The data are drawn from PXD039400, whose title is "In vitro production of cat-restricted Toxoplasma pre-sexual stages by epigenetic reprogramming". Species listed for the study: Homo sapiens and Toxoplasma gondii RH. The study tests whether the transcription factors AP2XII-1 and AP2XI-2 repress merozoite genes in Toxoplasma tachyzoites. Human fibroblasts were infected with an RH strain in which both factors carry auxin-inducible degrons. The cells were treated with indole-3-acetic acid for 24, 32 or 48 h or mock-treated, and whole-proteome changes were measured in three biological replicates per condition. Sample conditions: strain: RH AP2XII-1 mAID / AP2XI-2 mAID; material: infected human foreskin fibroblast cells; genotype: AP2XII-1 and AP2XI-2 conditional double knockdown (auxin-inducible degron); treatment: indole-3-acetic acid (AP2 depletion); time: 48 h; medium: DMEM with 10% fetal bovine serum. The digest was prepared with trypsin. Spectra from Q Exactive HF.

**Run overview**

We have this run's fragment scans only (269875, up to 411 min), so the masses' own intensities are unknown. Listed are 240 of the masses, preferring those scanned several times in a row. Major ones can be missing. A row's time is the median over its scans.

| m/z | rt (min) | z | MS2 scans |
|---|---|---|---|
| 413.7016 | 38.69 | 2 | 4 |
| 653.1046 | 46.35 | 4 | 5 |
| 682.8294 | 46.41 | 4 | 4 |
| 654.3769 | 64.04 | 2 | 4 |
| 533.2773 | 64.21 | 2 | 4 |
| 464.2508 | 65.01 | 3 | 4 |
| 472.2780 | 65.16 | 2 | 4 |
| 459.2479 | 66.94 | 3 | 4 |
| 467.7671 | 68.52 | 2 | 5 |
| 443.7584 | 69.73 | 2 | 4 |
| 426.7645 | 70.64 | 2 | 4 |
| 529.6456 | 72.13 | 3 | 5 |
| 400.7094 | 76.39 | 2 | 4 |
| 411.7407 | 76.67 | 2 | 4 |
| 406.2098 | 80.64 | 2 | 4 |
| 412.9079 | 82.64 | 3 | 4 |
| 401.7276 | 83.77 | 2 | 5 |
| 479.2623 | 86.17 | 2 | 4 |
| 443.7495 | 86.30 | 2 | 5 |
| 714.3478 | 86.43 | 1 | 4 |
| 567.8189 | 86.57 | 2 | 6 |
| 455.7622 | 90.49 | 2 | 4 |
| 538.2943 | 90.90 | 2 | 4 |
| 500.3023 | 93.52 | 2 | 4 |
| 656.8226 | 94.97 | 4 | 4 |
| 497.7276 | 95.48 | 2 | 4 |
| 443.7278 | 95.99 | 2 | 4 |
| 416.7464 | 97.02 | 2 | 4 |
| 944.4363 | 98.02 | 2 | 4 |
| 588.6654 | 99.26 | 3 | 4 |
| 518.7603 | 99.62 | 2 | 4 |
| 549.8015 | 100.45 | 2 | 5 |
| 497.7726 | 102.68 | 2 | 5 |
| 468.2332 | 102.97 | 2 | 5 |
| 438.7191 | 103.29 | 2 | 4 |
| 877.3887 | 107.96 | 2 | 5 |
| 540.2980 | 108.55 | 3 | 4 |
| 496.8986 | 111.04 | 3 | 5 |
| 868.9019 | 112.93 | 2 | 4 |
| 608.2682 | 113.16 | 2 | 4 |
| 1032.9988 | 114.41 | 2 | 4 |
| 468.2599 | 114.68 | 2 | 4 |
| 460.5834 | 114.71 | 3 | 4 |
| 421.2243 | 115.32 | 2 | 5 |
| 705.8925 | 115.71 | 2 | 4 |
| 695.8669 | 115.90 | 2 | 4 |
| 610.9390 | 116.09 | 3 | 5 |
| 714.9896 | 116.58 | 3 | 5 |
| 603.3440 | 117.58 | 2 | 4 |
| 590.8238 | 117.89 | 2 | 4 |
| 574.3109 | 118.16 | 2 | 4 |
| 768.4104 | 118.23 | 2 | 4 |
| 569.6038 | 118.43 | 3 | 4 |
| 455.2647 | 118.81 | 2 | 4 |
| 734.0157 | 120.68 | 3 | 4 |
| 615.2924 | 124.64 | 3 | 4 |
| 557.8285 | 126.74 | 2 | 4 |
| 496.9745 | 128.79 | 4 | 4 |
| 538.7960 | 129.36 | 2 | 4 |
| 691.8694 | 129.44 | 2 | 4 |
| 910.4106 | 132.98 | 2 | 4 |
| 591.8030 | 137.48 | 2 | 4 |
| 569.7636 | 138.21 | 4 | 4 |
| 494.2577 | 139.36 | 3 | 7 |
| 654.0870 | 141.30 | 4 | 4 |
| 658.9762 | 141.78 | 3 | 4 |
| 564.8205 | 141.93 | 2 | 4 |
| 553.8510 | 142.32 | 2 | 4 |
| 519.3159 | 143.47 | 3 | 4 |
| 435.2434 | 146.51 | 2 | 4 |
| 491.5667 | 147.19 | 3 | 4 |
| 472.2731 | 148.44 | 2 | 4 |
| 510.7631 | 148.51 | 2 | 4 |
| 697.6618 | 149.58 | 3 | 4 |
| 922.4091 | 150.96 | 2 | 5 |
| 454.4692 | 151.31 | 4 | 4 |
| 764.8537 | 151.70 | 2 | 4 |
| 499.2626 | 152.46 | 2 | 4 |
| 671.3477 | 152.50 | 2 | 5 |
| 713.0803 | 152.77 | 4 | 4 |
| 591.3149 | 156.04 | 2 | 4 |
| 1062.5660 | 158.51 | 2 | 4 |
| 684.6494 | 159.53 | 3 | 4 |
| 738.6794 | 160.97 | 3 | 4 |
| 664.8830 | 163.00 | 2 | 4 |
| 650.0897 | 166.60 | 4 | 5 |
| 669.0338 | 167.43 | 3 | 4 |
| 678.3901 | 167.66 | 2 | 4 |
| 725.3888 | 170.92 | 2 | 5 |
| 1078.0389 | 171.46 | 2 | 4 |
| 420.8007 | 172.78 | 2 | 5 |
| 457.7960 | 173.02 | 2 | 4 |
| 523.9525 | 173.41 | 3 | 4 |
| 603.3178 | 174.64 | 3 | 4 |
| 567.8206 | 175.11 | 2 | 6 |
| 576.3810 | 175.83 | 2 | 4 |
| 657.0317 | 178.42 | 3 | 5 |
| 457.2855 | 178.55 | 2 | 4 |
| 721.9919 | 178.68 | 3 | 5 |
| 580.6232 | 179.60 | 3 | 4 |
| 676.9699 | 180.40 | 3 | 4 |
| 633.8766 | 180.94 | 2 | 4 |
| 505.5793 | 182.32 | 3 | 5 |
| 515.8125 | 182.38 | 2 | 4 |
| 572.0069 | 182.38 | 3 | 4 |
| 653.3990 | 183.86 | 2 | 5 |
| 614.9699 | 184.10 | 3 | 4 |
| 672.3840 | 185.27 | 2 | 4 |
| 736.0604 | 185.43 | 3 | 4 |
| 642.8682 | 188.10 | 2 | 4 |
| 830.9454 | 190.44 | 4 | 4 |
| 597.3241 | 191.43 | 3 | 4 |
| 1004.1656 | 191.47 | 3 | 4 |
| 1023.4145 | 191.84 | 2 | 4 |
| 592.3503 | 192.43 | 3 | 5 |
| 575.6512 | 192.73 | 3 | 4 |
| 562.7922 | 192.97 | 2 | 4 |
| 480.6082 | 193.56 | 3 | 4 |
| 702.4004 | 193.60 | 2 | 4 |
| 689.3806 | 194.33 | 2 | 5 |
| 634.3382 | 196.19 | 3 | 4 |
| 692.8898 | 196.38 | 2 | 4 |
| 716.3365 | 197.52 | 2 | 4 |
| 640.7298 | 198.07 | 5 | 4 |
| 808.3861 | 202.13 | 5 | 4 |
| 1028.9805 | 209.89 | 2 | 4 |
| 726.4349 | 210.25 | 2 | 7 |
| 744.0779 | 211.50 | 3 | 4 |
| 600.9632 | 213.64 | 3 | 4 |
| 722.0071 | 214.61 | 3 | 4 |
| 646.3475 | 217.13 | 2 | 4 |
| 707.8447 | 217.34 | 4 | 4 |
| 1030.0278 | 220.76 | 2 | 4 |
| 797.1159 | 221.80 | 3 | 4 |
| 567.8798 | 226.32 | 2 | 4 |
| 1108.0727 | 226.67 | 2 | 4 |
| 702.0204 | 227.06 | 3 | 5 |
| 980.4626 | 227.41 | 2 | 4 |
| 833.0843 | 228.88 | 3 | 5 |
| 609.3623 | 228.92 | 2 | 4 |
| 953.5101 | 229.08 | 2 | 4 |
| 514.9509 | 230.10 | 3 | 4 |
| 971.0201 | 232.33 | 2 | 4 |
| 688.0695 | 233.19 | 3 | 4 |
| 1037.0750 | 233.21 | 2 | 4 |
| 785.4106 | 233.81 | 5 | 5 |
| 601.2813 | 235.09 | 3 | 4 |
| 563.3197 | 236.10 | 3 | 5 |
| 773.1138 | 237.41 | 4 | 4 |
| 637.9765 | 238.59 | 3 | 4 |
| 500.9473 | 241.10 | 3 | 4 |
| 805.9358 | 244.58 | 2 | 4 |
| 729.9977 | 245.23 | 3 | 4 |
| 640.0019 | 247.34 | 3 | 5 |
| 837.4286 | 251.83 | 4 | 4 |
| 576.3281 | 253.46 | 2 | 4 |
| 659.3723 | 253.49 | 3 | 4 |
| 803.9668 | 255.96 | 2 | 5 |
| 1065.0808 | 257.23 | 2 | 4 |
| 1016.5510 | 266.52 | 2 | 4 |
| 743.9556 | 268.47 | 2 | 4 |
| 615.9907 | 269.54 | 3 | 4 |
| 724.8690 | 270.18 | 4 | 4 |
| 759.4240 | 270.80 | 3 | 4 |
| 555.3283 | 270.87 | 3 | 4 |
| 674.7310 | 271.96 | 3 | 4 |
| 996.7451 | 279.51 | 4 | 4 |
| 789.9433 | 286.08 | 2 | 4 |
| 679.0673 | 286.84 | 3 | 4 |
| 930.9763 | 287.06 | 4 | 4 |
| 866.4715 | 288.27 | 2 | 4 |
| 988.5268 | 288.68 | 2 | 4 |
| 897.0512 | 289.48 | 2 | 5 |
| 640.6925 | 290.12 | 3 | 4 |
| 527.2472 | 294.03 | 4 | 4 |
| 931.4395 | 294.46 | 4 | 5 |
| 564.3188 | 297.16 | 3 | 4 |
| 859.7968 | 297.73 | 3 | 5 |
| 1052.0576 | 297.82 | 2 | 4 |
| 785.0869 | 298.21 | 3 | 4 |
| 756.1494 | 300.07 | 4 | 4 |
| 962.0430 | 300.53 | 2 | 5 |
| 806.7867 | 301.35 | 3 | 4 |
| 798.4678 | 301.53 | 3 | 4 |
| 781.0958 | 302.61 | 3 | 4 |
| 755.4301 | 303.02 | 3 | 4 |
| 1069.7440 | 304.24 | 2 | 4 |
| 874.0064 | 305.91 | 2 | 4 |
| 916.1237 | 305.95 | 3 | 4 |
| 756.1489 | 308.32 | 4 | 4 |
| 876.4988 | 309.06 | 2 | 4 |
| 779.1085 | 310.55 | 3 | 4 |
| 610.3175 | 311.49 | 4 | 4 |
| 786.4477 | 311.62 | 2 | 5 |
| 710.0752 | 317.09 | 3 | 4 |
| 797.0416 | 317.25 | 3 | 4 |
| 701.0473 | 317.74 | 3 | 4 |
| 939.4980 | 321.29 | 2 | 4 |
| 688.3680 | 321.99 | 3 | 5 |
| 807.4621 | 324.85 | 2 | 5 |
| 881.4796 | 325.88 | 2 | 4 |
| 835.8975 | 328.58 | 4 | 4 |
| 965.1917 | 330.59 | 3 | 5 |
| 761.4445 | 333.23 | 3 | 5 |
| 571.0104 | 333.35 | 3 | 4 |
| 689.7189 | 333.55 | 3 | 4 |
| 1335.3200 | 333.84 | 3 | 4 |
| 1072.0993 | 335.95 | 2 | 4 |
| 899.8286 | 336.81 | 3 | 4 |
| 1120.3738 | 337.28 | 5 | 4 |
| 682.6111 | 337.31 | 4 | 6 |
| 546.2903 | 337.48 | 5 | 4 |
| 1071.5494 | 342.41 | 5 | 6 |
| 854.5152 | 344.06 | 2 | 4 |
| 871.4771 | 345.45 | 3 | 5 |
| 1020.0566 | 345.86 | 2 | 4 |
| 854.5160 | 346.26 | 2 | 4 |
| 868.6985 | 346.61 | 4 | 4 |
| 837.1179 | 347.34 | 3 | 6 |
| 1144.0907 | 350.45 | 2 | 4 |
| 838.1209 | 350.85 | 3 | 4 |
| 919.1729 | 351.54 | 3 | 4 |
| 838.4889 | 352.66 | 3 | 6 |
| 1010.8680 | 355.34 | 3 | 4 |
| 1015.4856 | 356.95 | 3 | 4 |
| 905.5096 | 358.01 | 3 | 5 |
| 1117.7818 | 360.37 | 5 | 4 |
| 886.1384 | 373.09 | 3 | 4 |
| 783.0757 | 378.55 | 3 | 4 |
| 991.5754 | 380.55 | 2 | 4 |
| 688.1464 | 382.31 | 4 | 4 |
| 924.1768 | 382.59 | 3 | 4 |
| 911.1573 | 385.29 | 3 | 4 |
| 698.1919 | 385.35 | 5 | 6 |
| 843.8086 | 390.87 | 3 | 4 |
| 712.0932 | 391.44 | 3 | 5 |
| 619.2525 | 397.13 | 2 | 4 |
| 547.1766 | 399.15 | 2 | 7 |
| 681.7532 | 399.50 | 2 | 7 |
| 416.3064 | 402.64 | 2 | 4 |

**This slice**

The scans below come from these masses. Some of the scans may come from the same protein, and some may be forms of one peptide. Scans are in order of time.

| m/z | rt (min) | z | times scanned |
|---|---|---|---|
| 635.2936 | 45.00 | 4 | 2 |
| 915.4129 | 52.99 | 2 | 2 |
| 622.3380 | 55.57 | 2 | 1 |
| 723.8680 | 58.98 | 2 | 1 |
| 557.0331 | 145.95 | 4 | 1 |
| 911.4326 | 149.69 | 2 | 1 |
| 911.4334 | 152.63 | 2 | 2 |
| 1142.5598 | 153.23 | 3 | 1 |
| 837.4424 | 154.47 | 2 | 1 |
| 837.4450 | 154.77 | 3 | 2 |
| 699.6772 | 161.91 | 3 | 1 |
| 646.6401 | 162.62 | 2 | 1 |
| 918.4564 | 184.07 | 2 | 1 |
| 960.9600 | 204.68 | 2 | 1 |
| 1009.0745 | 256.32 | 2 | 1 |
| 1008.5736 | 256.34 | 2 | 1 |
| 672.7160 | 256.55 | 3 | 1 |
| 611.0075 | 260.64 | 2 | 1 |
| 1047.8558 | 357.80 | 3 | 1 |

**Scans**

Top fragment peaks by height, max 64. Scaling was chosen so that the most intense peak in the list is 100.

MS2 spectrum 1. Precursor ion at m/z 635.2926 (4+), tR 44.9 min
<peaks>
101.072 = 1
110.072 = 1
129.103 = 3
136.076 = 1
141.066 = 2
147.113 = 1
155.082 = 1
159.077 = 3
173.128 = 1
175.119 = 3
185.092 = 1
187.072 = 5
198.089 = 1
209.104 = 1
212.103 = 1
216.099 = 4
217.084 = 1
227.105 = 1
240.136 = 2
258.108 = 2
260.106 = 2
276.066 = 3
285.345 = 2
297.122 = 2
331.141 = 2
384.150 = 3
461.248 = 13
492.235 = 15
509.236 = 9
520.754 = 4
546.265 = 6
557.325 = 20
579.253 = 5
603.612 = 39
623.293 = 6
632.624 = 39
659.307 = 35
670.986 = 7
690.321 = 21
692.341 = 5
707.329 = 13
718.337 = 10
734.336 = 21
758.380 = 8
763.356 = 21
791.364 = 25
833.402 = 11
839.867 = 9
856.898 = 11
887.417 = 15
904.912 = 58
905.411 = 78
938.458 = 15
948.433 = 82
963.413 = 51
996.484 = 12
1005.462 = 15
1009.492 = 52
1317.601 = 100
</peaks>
Top hit: ADAGSQLSPGEHAPEKGDTGGDSAAGR
Estimated probability: 0.90
Labelled peaks:
1317.601  y14
948.433  y20++
905.411  y19++ isotope
904.912  y19++
963.413  y11
603.612  y19+++
632.624  y20+++
659.307  y14++
791.364  y9
690.321  y8
763.356  y16++
461.248  y5
509.236  y16+++
546.265  y12++
187.072  b2
216.099  internal-SQ
159.077  a2
175.119  y1
384.150  b5-H2O
297.122  b4-H2O
258.108  b3
198.089  internal-SQ-H2O
217.084  internal-DT
209.104  internal-HA
101.072  Imm-Q
227.105  internal-PE
155.082  internal-PG
185.092  internal-SP
110.072  Imm-H

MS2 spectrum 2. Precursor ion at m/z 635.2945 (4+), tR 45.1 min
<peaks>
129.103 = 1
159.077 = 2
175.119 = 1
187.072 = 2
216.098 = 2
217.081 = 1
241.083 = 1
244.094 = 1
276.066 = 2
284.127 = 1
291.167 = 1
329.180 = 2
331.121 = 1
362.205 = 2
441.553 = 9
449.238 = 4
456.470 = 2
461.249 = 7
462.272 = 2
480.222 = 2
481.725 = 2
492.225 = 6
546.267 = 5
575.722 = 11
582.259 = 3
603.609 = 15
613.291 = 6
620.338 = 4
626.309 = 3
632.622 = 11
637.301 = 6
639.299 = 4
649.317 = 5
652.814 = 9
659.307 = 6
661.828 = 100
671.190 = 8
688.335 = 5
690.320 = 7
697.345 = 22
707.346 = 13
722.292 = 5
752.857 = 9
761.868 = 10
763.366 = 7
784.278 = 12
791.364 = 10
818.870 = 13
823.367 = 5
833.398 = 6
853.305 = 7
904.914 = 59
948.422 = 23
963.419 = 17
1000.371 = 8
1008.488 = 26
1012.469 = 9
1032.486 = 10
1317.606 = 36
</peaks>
The same precursor as scan 1 and at about the same time. The peaks in common include scan 1's y9, y11, y14, y14++, y19++, y19+++, y20++ and y20+++.
Top hit: ADAGSQLSPGEHAPEKGDTGGDSAAGR
Estimated probability: 0.90
Labelled peaks:
904.914  y19++
1317.606  y14
948.422  y20++
963.419  y11
603.609  y19+++
818.870  y17-H2O++
632.622  y20+++
791.364  y9
690.320  y8
461.249  y5
492.225  internal-PGEHA
659.307  y14++
187.072  b2
159.077  a2
329.180  internal-SQL
216.098  internal-AGS
175.119  y1
284.127  internal-PGE
244.094  internal-DAG

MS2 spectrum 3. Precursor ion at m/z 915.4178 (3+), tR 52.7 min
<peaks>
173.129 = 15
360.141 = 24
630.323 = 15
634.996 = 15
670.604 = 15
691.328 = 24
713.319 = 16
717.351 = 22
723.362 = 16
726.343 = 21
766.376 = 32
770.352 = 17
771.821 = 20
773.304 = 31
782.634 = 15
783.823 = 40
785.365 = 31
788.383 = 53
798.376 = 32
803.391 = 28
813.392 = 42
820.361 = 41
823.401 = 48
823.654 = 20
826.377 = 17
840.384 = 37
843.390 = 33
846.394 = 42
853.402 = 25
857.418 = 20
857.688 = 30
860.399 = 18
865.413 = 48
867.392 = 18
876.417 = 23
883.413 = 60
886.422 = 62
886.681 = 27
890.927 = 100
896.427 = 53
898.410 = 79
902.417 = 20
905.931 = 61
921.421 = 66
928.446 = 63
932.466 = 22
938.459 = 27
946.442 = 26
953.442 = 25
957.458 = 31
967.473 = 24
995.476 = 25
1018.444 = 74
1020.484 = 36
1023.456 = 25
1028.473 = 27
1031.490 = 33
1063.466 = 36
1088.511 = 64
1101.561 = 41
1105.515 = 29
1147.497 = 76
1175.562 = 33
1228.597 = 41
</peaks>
Top hit: VEPAN(deam)DPTQNC(cam)VSGVAGTSAASPSSSPR
Estimated probability: 0.30
Also possible: VEPANDPTQN(deam)C(cam)VSGVAGTSAASPSSSPR, probability 0.20; VEPANDPTQ(deam)NC(cam)VSGVAGTSAASPSSSPR, probability 0.05
Labelled peaks under the best match:
928.446  y10-H2O
896.427  y19++
788.383  y8
1175.562  y13
946.442  y10
717.351  y7
630.323  y6

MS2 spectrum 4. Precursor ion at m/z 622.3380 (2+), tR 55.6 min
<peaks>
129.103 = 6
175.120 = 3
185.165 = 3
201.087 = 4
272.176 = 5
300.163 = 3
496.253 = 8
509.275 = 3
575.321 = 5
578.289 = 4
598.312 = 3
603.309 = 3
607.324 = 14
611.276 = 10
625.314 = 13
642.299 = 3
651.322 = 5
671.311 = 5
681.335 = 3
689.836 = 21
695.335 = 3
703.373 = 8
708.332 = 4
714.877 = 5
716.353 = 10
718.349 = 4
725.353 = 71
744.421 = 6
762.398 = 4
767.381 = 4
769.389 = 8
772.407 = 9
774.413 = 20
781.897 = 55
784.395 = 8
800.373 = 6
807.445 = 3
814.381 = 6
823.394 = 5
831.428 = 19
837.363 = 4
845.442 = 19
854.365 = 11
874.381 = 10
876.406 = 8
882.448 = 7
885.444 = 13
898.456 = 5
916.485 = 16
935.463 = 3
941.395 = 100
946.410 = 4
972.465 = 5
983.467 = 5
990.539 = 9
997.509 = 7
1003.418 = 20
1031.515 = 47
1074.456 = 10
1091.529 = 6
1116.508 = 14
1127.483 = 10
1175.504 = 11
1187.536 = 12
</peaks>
Top hit: VLDAAAQESLAR
Estimated probability: 0.99
Labelled peaks:
1031.515  y10
774.413  y7
845.442  y8
916.485  y9
885.444  b9
703.373  y6
575.321  y5
185.165  a2
175.120  y1
Apparently also in the isolation window: LWSQDDYASR (2+, m/z 620.79): y4 496.253, y5 611.276, y7 854.365, y8 941.395, y9 1127.483

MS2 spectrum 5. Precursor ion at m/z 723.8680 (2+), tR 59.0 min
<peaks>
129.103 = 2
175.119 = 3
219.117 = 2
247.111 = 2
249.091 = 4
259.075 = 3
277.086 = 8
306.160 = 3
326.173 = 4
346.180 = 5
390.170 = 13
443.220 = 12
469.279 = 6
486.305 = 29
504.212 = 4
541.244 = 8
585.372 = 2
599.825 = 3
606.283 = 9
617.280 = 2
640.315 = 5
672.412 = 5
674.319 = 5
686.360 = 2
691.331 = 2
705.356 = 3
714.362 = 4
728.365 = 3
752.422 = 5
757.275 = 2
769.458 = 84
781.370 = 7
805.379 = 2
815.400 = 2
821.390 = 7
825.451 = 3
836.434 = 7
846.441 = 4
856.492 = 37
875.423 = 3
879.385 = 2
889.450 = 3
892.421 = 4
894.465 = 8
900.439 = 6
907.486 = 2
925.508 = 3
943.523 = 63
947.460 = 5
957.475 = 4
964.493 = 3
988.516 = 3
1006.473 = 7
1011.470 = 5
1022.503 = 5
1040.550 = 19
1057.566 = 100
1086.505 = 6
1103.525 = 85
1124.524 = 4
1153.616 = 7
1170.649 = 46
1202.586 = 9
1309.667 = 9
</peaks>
Top hit: M(ox)ELNSSPSVPLTR
Estimated probability: 0.99
Labelled peaks:
1057.566  y10
769.458  y7
943.523  y9
1170.649  y11
856.492  y8
486.305  y4
390.170  b3
277.086  b2
1153.616  y11-NH3
469.279  y4-NH3
672.412  y6
326.173  b3-CH4SO
249.091  a2
504.212  b4
175.119  y1
925.508  y9-H2O
259.075  b2-H2O
585.372  y5

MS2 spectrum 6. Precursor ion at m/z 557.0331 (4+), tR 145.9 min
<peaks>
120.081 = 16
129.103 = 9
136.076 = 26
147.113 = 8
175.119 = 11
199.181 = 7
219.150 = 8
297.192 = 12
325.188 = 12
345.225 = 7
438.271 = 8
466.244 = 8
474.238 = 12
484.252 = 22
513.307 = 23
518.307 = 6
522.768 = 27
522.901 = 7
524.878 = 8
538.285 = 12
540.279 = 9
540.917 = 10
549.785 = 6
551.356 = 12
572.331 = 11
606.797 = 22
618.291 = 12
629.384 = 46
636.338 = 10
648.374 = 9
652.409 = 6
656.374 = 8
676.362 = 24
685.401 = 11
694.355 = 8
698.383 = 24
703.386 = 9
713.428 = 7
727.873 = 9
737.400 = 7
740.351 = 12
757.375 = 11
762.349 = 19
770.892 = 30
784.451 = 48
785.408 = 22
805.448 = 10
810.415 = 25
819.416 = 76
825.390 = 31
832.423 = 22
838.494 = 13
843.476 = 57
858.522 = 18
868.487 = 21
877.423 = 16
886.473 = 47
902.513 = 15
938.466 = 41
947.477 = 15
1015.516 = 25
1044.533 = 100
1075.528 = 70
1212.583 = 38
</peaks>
Top hit: KIAAEYYDNLPHYNSWIK
Estimated probability: 0.90
Labelled peaks:
1044.533  y8
522.768  y8++
136.076  Imm-Y
810.415  y6
676.362  b6
513.307  b5
947.477  y7
325.188  internal-NLP
474.238  y7++
636.338  y10++
129.103  y1-H2O
648.374  a6
147.113  y1
Apparently also in the isolation window: VFIIDPSGAIHHINNSTYAR (4+, m/z 557.04): y1 175.119, y7 825.390, y8 938.466, y9 1075.528, y10 1212.583

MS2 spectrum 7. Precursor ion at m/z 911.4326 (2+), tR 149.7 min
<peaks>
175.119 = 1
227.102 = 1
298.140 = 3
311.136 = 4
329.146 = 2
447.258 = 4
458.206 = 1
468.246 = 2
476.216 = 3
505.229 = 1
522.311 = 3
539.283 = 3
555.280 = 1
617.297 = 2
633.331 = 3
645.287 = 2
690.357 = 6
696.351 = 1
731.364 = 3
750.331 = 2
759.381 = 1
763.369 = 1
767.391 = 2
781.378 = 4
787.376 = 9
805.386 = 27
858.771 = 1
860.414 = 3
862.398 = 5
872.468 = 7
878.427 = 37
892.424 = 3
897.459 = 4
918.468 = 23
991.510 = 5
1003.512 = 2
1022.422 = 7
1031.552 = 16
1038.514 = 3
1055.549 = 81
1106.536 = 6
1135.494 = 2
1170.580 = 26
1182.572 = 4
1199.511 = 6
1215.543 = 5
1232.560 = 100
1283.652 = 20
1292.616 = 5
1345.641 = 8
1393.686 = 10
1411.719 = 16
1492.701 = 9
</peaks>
Top hit: EAESLWDIPPESYASK
Estimated probability: 0.90
Also possible: EAQFLPIC(cam)SGLEEGDR isolated at M+1, probability 0.05
The evidence is split between these peptides.
Labelled peaks under the best match:
878.427  y8
1106.536  y10
991.510  y9
1292.616  y11
781.378  y7
860.414  y8-H2O
468.246  y4
763.369  y7-H2O
555.280  y5
Apparently also in the isolation window: APEIQIDPNLVQEAER (2+, m/z 911.47): y1 175.119, b3 298.140, b5 539.283, b7 767.391, y9 1055.549, y10 1170.580, y11 1283.652, y12 1411.719

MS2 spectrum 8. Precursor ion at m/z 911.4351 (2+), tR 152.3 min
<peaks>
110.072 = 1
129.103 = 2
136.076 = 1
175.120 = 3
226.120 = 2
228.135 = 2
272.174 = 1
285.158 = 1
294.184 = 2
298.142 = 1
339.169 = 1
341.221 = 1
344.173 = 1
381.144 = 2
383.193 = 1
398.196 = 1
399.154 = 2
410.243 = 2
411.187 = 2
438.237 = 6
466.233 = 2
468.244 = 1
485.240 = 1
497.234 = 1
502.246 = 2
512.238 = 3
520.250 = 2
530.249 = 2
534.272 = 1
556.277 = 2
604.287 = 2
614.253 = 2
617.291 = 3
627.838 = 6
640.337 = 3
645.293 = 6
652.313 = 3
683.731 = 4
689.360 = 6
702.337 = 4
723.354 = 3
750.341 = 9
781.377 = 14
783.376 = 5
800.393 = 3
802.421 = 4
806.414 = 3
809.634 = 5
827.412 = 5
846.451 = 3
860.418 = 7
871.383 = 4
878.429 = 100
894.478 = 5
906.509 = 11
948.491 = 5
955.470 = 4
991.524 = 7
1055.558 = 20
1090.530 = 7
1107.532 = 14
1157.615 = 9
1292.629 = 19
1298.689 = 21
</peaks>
The same precursor as scan 7, but 3 min later. The peaks in common include that scan's y4, y7, y8, y9 and y11.
Top hit: EAESLWDIPPESYASK
Estimated probability: 0.90
Labelled peaks:
878.429  y8
1292.629  y11
781.377  y7
860.418  y8-H2O
991.524  y9
645.293  internal-PPESYA
512.238  b5-H2O
411.187  internal-PPES
530.249  b5
399.154  b4-H2O
129.103  y1-H2O
468.244  y4
136.076  Imm-Y

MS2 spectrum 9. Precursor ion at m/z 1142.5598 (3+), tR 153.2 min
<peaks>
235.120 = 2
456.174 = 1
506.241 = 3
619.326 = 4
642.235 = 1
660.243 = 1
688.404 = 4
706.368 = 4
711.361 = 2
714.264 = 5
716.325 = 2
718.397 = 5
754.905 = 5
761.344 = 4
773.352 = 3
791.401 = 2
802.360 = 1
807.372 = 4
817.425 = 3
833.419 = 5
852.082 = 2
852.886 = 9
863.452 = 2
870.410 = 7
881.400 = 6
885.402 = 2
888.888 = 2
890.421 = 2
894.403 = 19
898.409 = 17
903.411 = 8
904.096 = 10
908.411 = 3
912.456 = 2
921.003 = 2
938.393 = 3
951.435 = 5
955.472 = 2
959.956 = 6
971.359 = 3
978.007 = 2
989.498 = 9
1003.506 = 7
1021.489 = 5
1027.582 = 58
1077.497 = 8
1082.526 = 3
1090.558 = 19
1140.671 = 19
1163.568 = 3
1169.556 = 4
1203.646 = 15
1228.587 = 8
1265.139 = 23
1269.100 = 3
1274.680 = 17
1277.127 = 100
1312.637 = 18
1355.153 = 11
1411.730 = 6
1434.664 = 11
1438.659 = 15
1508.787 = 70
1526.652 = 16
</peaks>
Top hit: LVGGTEEDAPGGEEEDQEGQEKLPLESEALLR isolated at M+1
Estimated probability: 0.90
Labelled peaks:
1277.127  y23++
1027.582  y9
1140.671  y10
1312.637  y24++
1434.664  y26++
1228.587  y22++
754.905  y13-NH3++
951.435  b10-H2O
688.404  y6
978.007  y17++

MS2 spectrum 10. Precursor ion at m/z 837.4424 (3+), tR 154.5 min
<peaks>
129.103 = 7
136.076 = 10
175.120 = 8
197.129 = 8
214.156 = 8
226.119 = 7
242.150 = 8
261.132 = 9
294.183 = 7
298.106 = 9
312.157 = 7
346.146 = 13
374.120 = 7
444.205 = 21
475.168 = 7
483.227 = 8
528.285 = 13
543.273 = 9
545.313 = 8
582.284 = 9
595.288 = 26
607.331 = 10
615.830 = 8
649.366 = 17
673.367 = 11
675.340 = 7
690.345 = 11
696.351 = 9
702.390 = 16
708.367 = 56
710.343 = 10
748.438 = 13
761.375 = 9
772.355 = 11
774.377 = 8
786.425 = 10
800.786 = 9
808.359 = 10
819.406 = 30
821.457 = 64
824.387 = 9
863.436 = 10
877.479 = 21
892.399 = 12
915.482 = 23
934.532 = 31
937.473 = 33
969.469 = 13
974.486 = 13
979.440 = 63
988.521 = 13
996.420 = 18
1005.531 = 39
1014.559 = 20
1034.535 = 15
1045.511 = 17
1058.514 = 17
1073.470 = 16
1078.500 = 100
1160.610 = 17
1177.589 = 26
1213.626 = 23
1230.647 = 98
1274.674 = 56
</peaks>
Top hit: TLNHELILQSSPYVELQQQAAK
Estimated probability: 0.90
Labelled peaks:
821.457  b7
708.367  b6
1274.674  y11
934.532  b8
595.288  b5
915.482  y8
1014.559  y9
1160.610  y10-NH3
528.285  y5-NH3
673.367  y6
690.345  b6-H2O
136.076  Imm-Y
197.129  b2-H2O
545.313  y5
312.157  b3-NH3
129.103  y1-H2O
Apparently also in the isolation window: QLSNPQQEVQNIFK (2+, m/z 836.94): b2 242.150, y2 294.183, y5 649.366, y6 748.438, y7 877.479, y8 1005.531, y10 1230.647

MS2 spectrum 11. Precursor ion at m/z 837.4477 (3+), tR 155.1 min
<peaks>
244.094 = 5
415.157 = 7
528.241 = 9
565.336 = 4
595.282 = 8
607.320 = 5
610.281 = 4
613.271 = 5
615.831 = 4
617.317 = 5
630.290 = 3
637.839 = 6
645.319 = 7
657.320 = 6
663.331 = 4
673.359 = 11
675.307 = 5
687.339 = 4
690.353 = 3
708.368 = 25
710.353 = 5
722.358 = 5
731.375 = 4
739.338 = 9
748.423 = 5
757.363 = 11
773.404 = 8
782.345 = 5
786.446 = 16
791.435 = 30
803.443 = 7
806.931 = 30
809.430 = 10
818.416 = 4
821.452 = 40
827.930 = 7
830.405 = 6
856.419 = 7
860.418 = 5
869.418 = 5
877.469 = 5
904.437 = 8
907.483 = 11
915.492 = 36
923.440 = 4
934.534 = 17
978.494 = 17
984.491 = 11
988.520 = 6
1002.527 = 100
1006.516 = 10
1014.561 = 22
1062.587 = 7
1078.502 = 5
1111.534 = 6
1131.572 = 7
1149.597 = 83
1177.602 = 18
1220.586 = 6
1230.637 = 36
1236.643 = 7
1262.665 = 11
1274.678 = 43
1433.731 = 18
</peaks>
The same precursor as scan 10. The peaks in common include scan 10's b5, b6, b7, b8, y6, y8, y9 and y11.
Top hit: TLNHELILQSSPYVELQQQAAK
Estimated probability: 0.99
Labelled peaks:
1274.678  y11
821.452  b7
915.492  y8
708.368  b6
1014.561  y9
1177.602  y10
934.534  b8
786.446  y7
673.359  y6
595.282  b5
1236.643  b11
803.443  b7-H2O
1062.587  b9
637.839  y11++
690.353  b6-H2O

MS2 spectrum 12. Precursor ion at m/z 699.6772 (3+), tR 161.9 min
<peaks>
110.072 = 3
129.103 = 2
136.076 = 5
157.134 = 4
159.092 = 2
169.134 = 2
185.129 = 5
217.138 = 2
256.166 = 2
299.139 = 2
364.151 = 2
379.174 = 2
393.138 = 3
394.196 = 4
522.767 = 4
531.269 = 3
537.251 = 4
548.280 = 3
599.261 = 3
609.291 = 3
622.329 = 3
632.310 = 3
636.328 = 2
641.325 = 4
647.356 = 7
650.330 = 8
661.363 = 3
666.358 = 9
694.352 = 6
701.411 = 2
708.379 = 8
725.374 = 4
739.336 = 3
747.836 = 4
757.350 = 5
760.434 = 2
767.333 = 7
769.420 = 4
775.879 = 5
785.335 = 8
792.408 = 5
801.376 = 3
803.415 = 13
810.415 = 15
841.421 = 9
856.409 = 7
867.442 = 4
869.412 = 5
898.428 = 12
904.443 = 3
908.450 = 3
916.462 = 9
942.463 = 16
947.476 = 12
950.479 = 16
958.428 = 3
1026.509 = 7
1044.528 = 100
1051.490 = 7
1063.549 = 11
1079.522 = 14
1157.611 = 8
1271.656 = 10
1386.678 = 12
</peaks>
Relative to scan 6, the neutral mass is about 128.09 Da lighter. Shared peaks include that scan's y6, y7, y8, y8++ and y10++.
Top hit: IAAEYYDNLPHYNSWIK
Estimated probability: 0.99
Labelled peaks:
1044.528  y8
810.415  y6
947.476  y7
1386.678  y11
1271.656  y10
1157.611  y9
785.335  internal-PHYNSW
1026.509  y8-H2O
647.356  y5
792.408  y6-H2O
185.129  b2
136.076  Imm-Y
522.767  y8++
157.134  a2
599.261  internal-PHYNS
393.138  internal-YDN
110.072  Imm-H
364.151  internal-AEY
129.103  y1-H2O
636.328  y10++
256.166  b3
159.092  Imm-W

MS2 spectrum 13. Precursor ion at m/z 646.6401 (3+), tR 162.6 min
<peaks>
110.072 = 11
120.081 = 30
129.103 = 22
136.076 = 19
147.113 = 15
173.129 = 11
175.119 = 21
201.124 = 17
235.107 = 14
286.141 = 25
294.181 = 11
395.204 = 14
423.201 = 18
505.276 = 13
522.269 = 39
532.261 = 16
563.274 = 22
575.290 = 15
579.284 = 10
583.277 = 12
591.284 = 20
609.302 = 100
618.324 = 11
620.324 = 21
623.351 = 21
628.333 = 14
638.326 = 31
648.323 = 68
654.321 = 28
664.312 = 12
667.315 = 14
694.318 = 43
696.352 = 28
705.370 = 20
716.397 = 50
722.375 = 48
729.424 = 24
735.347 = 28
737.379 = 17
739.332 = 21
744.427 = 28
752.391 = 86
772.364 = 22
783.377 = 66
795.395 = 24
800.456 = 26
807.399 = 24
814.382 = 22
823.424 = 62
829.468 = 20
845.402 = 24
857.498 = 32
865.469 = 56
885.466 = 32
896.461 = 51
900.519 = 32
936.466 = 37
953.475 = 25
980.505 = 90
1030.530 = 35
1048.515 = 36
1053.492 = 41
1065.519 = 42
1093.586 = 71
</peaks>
Top hit: VLYDFVM(ox)DDTISPYSR isolated at M+1
Estimated probability: 0.99
Labelled peaks:
609.302  y5
823.424  y7
722.375  y6
1053.492  y9
522.269  y4
638.326  b5
120.081  Imm-F
175.119  y1
591.284  y5-H2O
705.370  y6-NH3
136.076  Imm-Y
737.379  b6

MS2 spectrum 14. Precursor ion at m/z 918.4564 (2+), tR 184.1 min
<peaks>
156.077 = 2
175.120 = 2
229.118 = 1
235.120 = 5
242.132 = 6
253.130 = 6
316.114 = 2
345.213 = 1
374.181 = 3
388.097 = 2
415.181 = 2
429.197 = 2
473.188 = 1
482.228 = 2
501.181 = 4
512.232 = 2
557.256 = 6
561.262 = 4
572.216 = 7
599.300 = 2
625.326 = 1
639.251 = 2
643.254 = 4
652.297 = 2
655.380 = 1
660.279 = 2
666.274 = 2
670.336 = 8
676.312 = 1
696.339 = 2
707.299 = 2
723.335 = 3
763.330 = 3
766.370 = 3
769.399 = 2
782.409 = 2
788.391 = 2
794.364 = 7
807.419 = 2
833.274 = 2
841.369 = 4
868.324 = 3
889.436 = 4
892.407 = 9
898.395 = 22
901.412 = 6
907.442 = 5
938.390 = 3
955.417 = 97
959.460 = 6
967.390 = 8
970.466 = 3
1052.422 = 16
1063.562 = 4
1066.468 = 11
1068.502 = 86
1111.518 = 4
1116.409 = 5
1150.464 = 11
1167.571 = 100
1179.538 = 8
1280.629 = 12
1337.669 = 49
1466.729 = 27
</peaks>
Top hit: unassigned

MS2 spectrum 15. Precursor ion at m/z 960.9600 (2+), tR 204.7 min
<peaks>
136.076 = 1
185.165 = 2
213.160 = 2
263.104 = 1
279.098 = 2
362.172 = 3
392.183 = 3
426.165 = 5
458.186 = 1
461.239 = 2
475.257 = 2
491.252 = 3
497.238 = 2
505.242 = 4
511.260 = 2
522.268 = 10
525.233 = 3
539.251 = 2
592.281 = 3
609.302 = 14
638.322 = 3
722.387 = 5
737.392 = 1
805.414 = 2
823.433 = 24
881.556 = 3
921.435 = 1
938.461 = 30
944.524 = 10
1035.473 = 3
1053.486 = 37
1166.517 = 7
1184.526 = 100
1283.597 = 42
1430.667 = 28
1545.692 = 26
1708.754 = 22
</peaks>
Top hit: VLYDFVMDDTISPYSR
Estimated probability: 0.99
Labelled peaks:
1184.526  y10
1283.597  y11
1053.486  y9
938.461  y8
1430.667  y12
1545.692  y13
823.433  y7
1708.754  y14
609.302  y5
522.268  y4
1166.517  y10-H2O
722.387  y6
426.165  internal-YDF
505.242  y4-NH3
362.172  internal-DFV
392.183  internal-LYD
638.322  b5
525.233  internal-YDFV
491.252  b4
1035.473  y9-H2O
185.165  a2
213.160  b2
279.098  internal-YD
461.239  internal-ISPY
539.251  internal-LYDF
737.392  b6
921.435  y8-NH3
136.076  Imm-Y
263.104  internal-DF

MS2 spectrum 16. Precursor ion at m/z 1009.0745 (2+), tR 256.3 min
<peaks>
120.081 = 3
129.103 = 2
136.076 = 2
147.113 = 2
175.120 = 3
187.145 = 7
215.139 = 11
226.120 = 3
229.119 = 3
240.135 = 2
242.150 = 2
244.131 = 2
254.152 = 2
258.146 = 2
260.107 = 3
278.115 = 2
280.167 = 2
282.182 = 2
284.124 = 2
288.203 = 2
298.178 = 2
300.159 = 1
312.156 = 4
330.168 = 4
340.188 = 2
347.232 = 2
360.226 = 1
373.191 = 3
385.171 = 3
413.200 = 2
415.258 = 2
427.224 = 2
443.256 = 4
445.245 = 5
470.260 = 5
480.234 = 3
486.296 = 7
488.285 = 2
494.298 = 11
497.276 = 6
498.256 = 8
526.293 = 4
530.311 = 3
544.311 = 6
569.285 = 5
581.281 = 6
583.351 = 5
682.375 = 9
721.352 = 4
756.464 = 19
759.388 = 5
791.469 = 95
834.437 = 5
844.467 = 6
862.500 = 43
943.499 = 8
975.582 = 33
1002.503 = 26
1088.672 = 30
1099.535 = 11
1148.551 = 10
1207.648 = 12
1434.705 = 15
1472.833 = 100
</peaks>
Top hit: TLVETPESALLAPSIFVTK isolated at M+1
Estimated probability: 0.99
Labelled peaks:
1472.833  y14
791.469  y7
862.500  y8
975.582  y9
1088.672  y10
1207.648  b12-H2O
494.298  y4
215.139  b2
498.256  internal-PESAL
187.145  a2
544.311  internal-PSIFV
445.245  internal-PSIF
526.293  b5-H2O
312.156  internal-VET-H2O
330.168  internal-VET
443.256  b4
120.081  Imm-F
385.171  internal-PESA
229.119  internal-VE
129.103  y1-H2O
298.178  internal-PSI
415.258  a4
147.113  y1
280.167  internal-PSI-H2O
347.232  y3
282.182  internal-LAP
360.226  internal-IFV

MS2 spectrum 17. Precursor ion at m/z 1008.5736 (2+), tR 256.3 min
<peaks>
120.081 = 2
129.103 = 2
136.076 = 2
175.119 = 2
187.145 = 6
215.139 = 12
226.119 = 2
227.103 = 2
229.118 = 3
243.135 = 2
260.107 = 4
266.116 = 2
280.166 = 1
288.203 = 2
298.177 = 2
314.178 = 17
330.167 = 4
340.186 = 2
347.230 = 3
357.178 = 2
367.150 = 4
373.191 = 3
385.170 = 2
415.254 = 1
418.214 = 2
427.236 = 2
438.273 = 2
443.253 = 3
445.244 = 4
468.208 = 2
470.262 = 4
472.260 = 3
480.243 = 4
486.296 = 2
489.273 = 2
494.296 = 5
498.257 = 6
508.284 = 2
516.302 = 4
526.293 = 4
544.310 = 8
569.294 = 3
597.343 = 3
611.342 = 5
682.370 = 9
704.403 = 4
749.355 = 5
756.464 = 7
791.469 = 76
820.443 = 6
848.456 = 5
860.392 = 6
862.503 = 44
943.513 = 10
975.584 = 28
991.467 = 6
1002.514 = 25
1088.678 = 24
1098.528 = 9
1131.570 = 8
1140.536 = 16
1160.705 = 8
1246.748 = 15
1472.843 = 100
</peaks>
Top hit: TLVETPESALLAPSIFVTK
Estimated probability: 0.99
Labelled peaks:
1472.843  y14
791.469  y7
862.503  y8
975.584  y9
1088.678  y10
1246.748  y12
215.139  b2
498.257  internal-PESAL
187.145  a2
611.342  internal-PESALL
494.296  y4
445.244  internal-PSIF
526.293  b5-H2O
330.167  internal-VET
443.253  b4
229.118  internal-VE
347.230  y3
385.170  internal-PESA
298.177  internal-PSI
129.103  y1-H2O
120.081  Imm-F
227.103  internal-PE
415.254  a4
280.166  internal-PSI-H2O

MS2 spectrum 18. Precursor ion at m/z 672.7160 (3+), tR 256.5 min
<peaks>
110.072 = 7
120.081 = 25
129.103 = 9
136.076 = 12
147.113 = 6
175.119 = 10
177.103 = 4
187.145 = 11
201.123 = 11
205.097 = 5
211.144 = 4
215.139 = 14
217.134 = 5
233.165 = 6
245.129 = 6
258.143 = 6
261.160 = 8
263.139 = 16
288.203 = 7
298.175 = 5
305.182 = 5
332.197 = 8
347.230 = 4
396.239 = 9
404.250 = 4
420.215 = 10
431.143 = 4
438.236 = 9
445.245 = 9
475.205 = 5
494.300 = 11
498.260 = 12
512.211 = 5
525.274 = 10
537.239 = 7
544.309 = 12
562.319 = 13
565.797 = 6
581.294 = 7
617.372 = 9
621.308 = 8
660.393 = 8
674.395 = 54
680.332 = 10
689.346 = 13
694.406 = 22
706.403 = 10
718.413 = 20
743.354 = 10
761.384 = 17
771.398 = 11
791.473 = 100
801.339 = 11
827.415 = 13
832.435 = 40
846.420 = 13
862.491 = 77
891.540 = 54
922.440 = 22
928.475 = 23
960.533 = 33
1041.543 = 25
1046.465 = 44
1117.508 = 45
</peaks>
Same neutral mass as scan 17, in a different charge state and at about the same time. Shared peaks include that scan's b2, y3, y4, y7 and y8.
Top hit: TLVETPESALLAPSIFVTK
Estimated probability: 0.99
Labelled peaks:
791.473  y7
862.491  y8
1041.543  b10
120.081  Imm-F
928.475  b9
694.406  y6
215.139  b2
498.260  internal-PESAL
494.300  y4
187.145  a2
396.239  y7++
129.103  y1-H2O
445.245  internal-PSIF
147.113  y1
298.175  internal-PSI
347.230  y3

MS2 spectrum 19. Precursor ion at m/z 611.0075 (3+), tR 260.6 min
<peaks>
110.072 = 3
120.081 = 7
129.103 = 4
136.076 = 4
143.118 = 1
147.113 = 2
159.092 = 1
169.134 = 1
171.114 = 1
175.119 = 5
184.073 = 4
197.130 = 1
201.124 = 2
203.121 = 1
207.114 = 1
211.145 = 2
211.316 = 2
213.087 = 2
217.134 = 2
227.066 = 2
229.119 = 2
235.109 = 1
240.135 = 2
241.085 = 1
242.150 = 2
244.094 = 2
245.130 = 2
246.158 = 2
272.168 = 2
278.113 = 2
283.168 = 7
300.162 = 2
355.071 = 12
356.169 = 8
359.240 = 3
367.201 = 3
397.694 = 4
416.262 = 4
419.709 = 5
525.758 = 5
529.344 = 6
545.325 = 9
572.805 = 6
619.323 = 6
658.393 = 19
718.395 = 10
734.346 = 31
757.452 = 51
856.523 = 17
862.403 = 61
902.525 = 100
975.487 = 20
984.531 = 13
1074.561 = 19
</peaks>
Top hit: RLADYDQLVVEIAGLR
Estimated probability: 0.98
Labelled peaks:
862.403  b7
757.452  y7
734.346  b6
975.487  b8
658.393  y6
1074.561  b9
856.523  y8
619.323  b5
529.344  y5
175.119  y1
416.262  y4
136.076  Imm-Y
244.094  internal-DQ
201.124  internal-VE-CO
229.119  internal-VE
242.150  internal-QL
143.118  internal-GL-CO
171.114  internal-GL

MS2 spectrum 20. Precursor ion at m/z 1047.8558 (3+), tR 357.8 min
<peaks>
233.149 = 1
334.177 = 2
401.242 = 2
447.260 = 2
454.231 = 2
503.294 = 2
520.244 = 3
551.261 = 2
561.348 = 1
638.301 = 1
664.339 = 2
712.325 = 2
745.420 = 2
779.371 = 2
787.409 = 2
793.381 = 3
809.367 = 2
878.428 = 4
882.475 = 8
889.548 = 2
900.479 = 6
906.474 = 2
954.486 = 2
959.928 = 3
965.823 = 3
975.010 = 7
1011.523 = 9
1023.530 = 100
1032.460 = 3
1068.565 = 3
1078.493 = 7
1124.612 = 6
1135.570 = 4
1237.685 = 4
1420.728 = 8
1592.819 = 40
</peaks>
Top hit: VGSGEGSFDFLPPSTAPEEILEHLESLQR
Estimated probability: 0.90
Labelled peaks:
1023.530  y18++
1592.819  y13
1011.523  y8
882.475  y7
1078.493  b11-H2O
975.010  y17++
1124.612  y9
1237.685  y10
454.231  internal-PPSTA
745.420  y6
503.294  y4

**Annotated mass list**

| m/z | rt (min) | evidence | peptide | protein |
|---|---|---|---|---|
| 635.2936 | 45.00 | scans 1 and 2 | ADAGSQLSPGEHAPEKGDTGGDSAAGR | E3 ubiquitin protein ligase (A0A7J6JZQ5) |
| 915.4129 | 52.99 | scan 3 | VEPAN(deam)DPTQNC(cam)VSGVAGTSAASPSSSPR (only a guess) | E3 ubiquitin protein ligase (A0A7J6JZQ5), if the peptide is right |
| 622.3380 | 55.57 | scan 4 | VLDAAAQESLAR | E3 ubiquitin protein ligase (A0A7J6JZQ5) |
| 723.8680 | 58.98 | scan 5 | M(ox)ELNSSPSVPLTR | GT1 |
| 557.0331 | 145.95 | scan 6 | KIAAEYYDNLPHYNSWIK | DEGS1 |
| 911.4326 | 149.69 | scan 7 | EAESLWDIPPESYASK | GT1 |
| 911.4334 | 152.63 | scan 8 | EAESLWDIPPESYASK | GT1 |
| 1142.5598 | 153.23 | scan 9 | LVGGTEEDAPGGEEEDQEGQEKLPLESEALLR isolated at M+1 | E3 ubiquitin protein ligase (A0A7J6JZQ5) |
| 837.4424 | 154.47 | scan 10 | TLNHELILQSSPYVELQQQAAK | E3 ubiquitin protein ligase (A0A7J6JZQ5) |
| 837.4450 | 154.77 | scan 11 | TLNHELILQSSPYVELQQQAAK | E3 ubiquitin protein ligase (A0A7J6JZQ5) |
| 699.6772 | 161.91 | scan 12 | IAAEYYDNLPHYNSWIK | DEGS1 |
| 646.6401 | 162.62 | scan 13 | VLYDFVM(ox)DDTISPYSR isolated at M+1 | DEGS1 |
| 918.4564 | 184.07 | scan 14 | unknown | - |
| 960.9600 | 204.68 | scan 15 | VLYDFVMDDTISPYSR | DEGS1 |
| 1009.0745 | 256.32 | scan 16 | TLVETPESALLAPSIFVTK isolated at M+1 | E3 ubiquitin protein ligase (A0A7J6JZQ5) |
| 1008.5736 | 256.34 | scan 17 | TLVETPESALLAPSIFVTK | E3 ubiquitin protein ligase (A0A7J6JZQ5) |
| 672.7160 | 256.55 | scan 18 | TLVETPESALLAPSIFVTK | E3 ubiquitin protein ligase (A0A7J6JZQ5) |
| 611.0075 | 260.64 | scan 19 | RLADYDQLVVEIAGLR | E3 ubiquitin protein ligase (A0A7J6JZQ5) |
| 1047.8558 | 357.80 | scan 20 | VGSGEGSFDFLPPSTAPEEILEHLESLQR | E3 ubiquitin protein ligase (A0A7J6JZQ5) |

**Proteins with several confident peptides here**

- Scans 1, 2, 4, 9, 10, 11, 16, 17, 18, 19 and 20: 7 peptides of E3 ubiquitin protein ligase (TGRH88_055480, A0A7J6JZQ5, Toxoplasma gondii). These scans cover residues 14-45, 115-133, 381-436, 467-488, 743-758 and 896-907 of its 1027 residues. Scan 3 may belong here too.
- Scans 5, 7 and 8: 2 peptides of Hexose transporter 1 (GT1, Q8MUM2, Toxoplasma gondii). These scans cover residues 14-29 and 519-531 of its 568 residues.
- Scans 6, 12, 13 and 15: 3 peptides of Sphingolipid delta(4)-desaturase DES1 (DEGS1, O15121, Homo sapiens). These scans cover residues 278-311 of its 323 residues.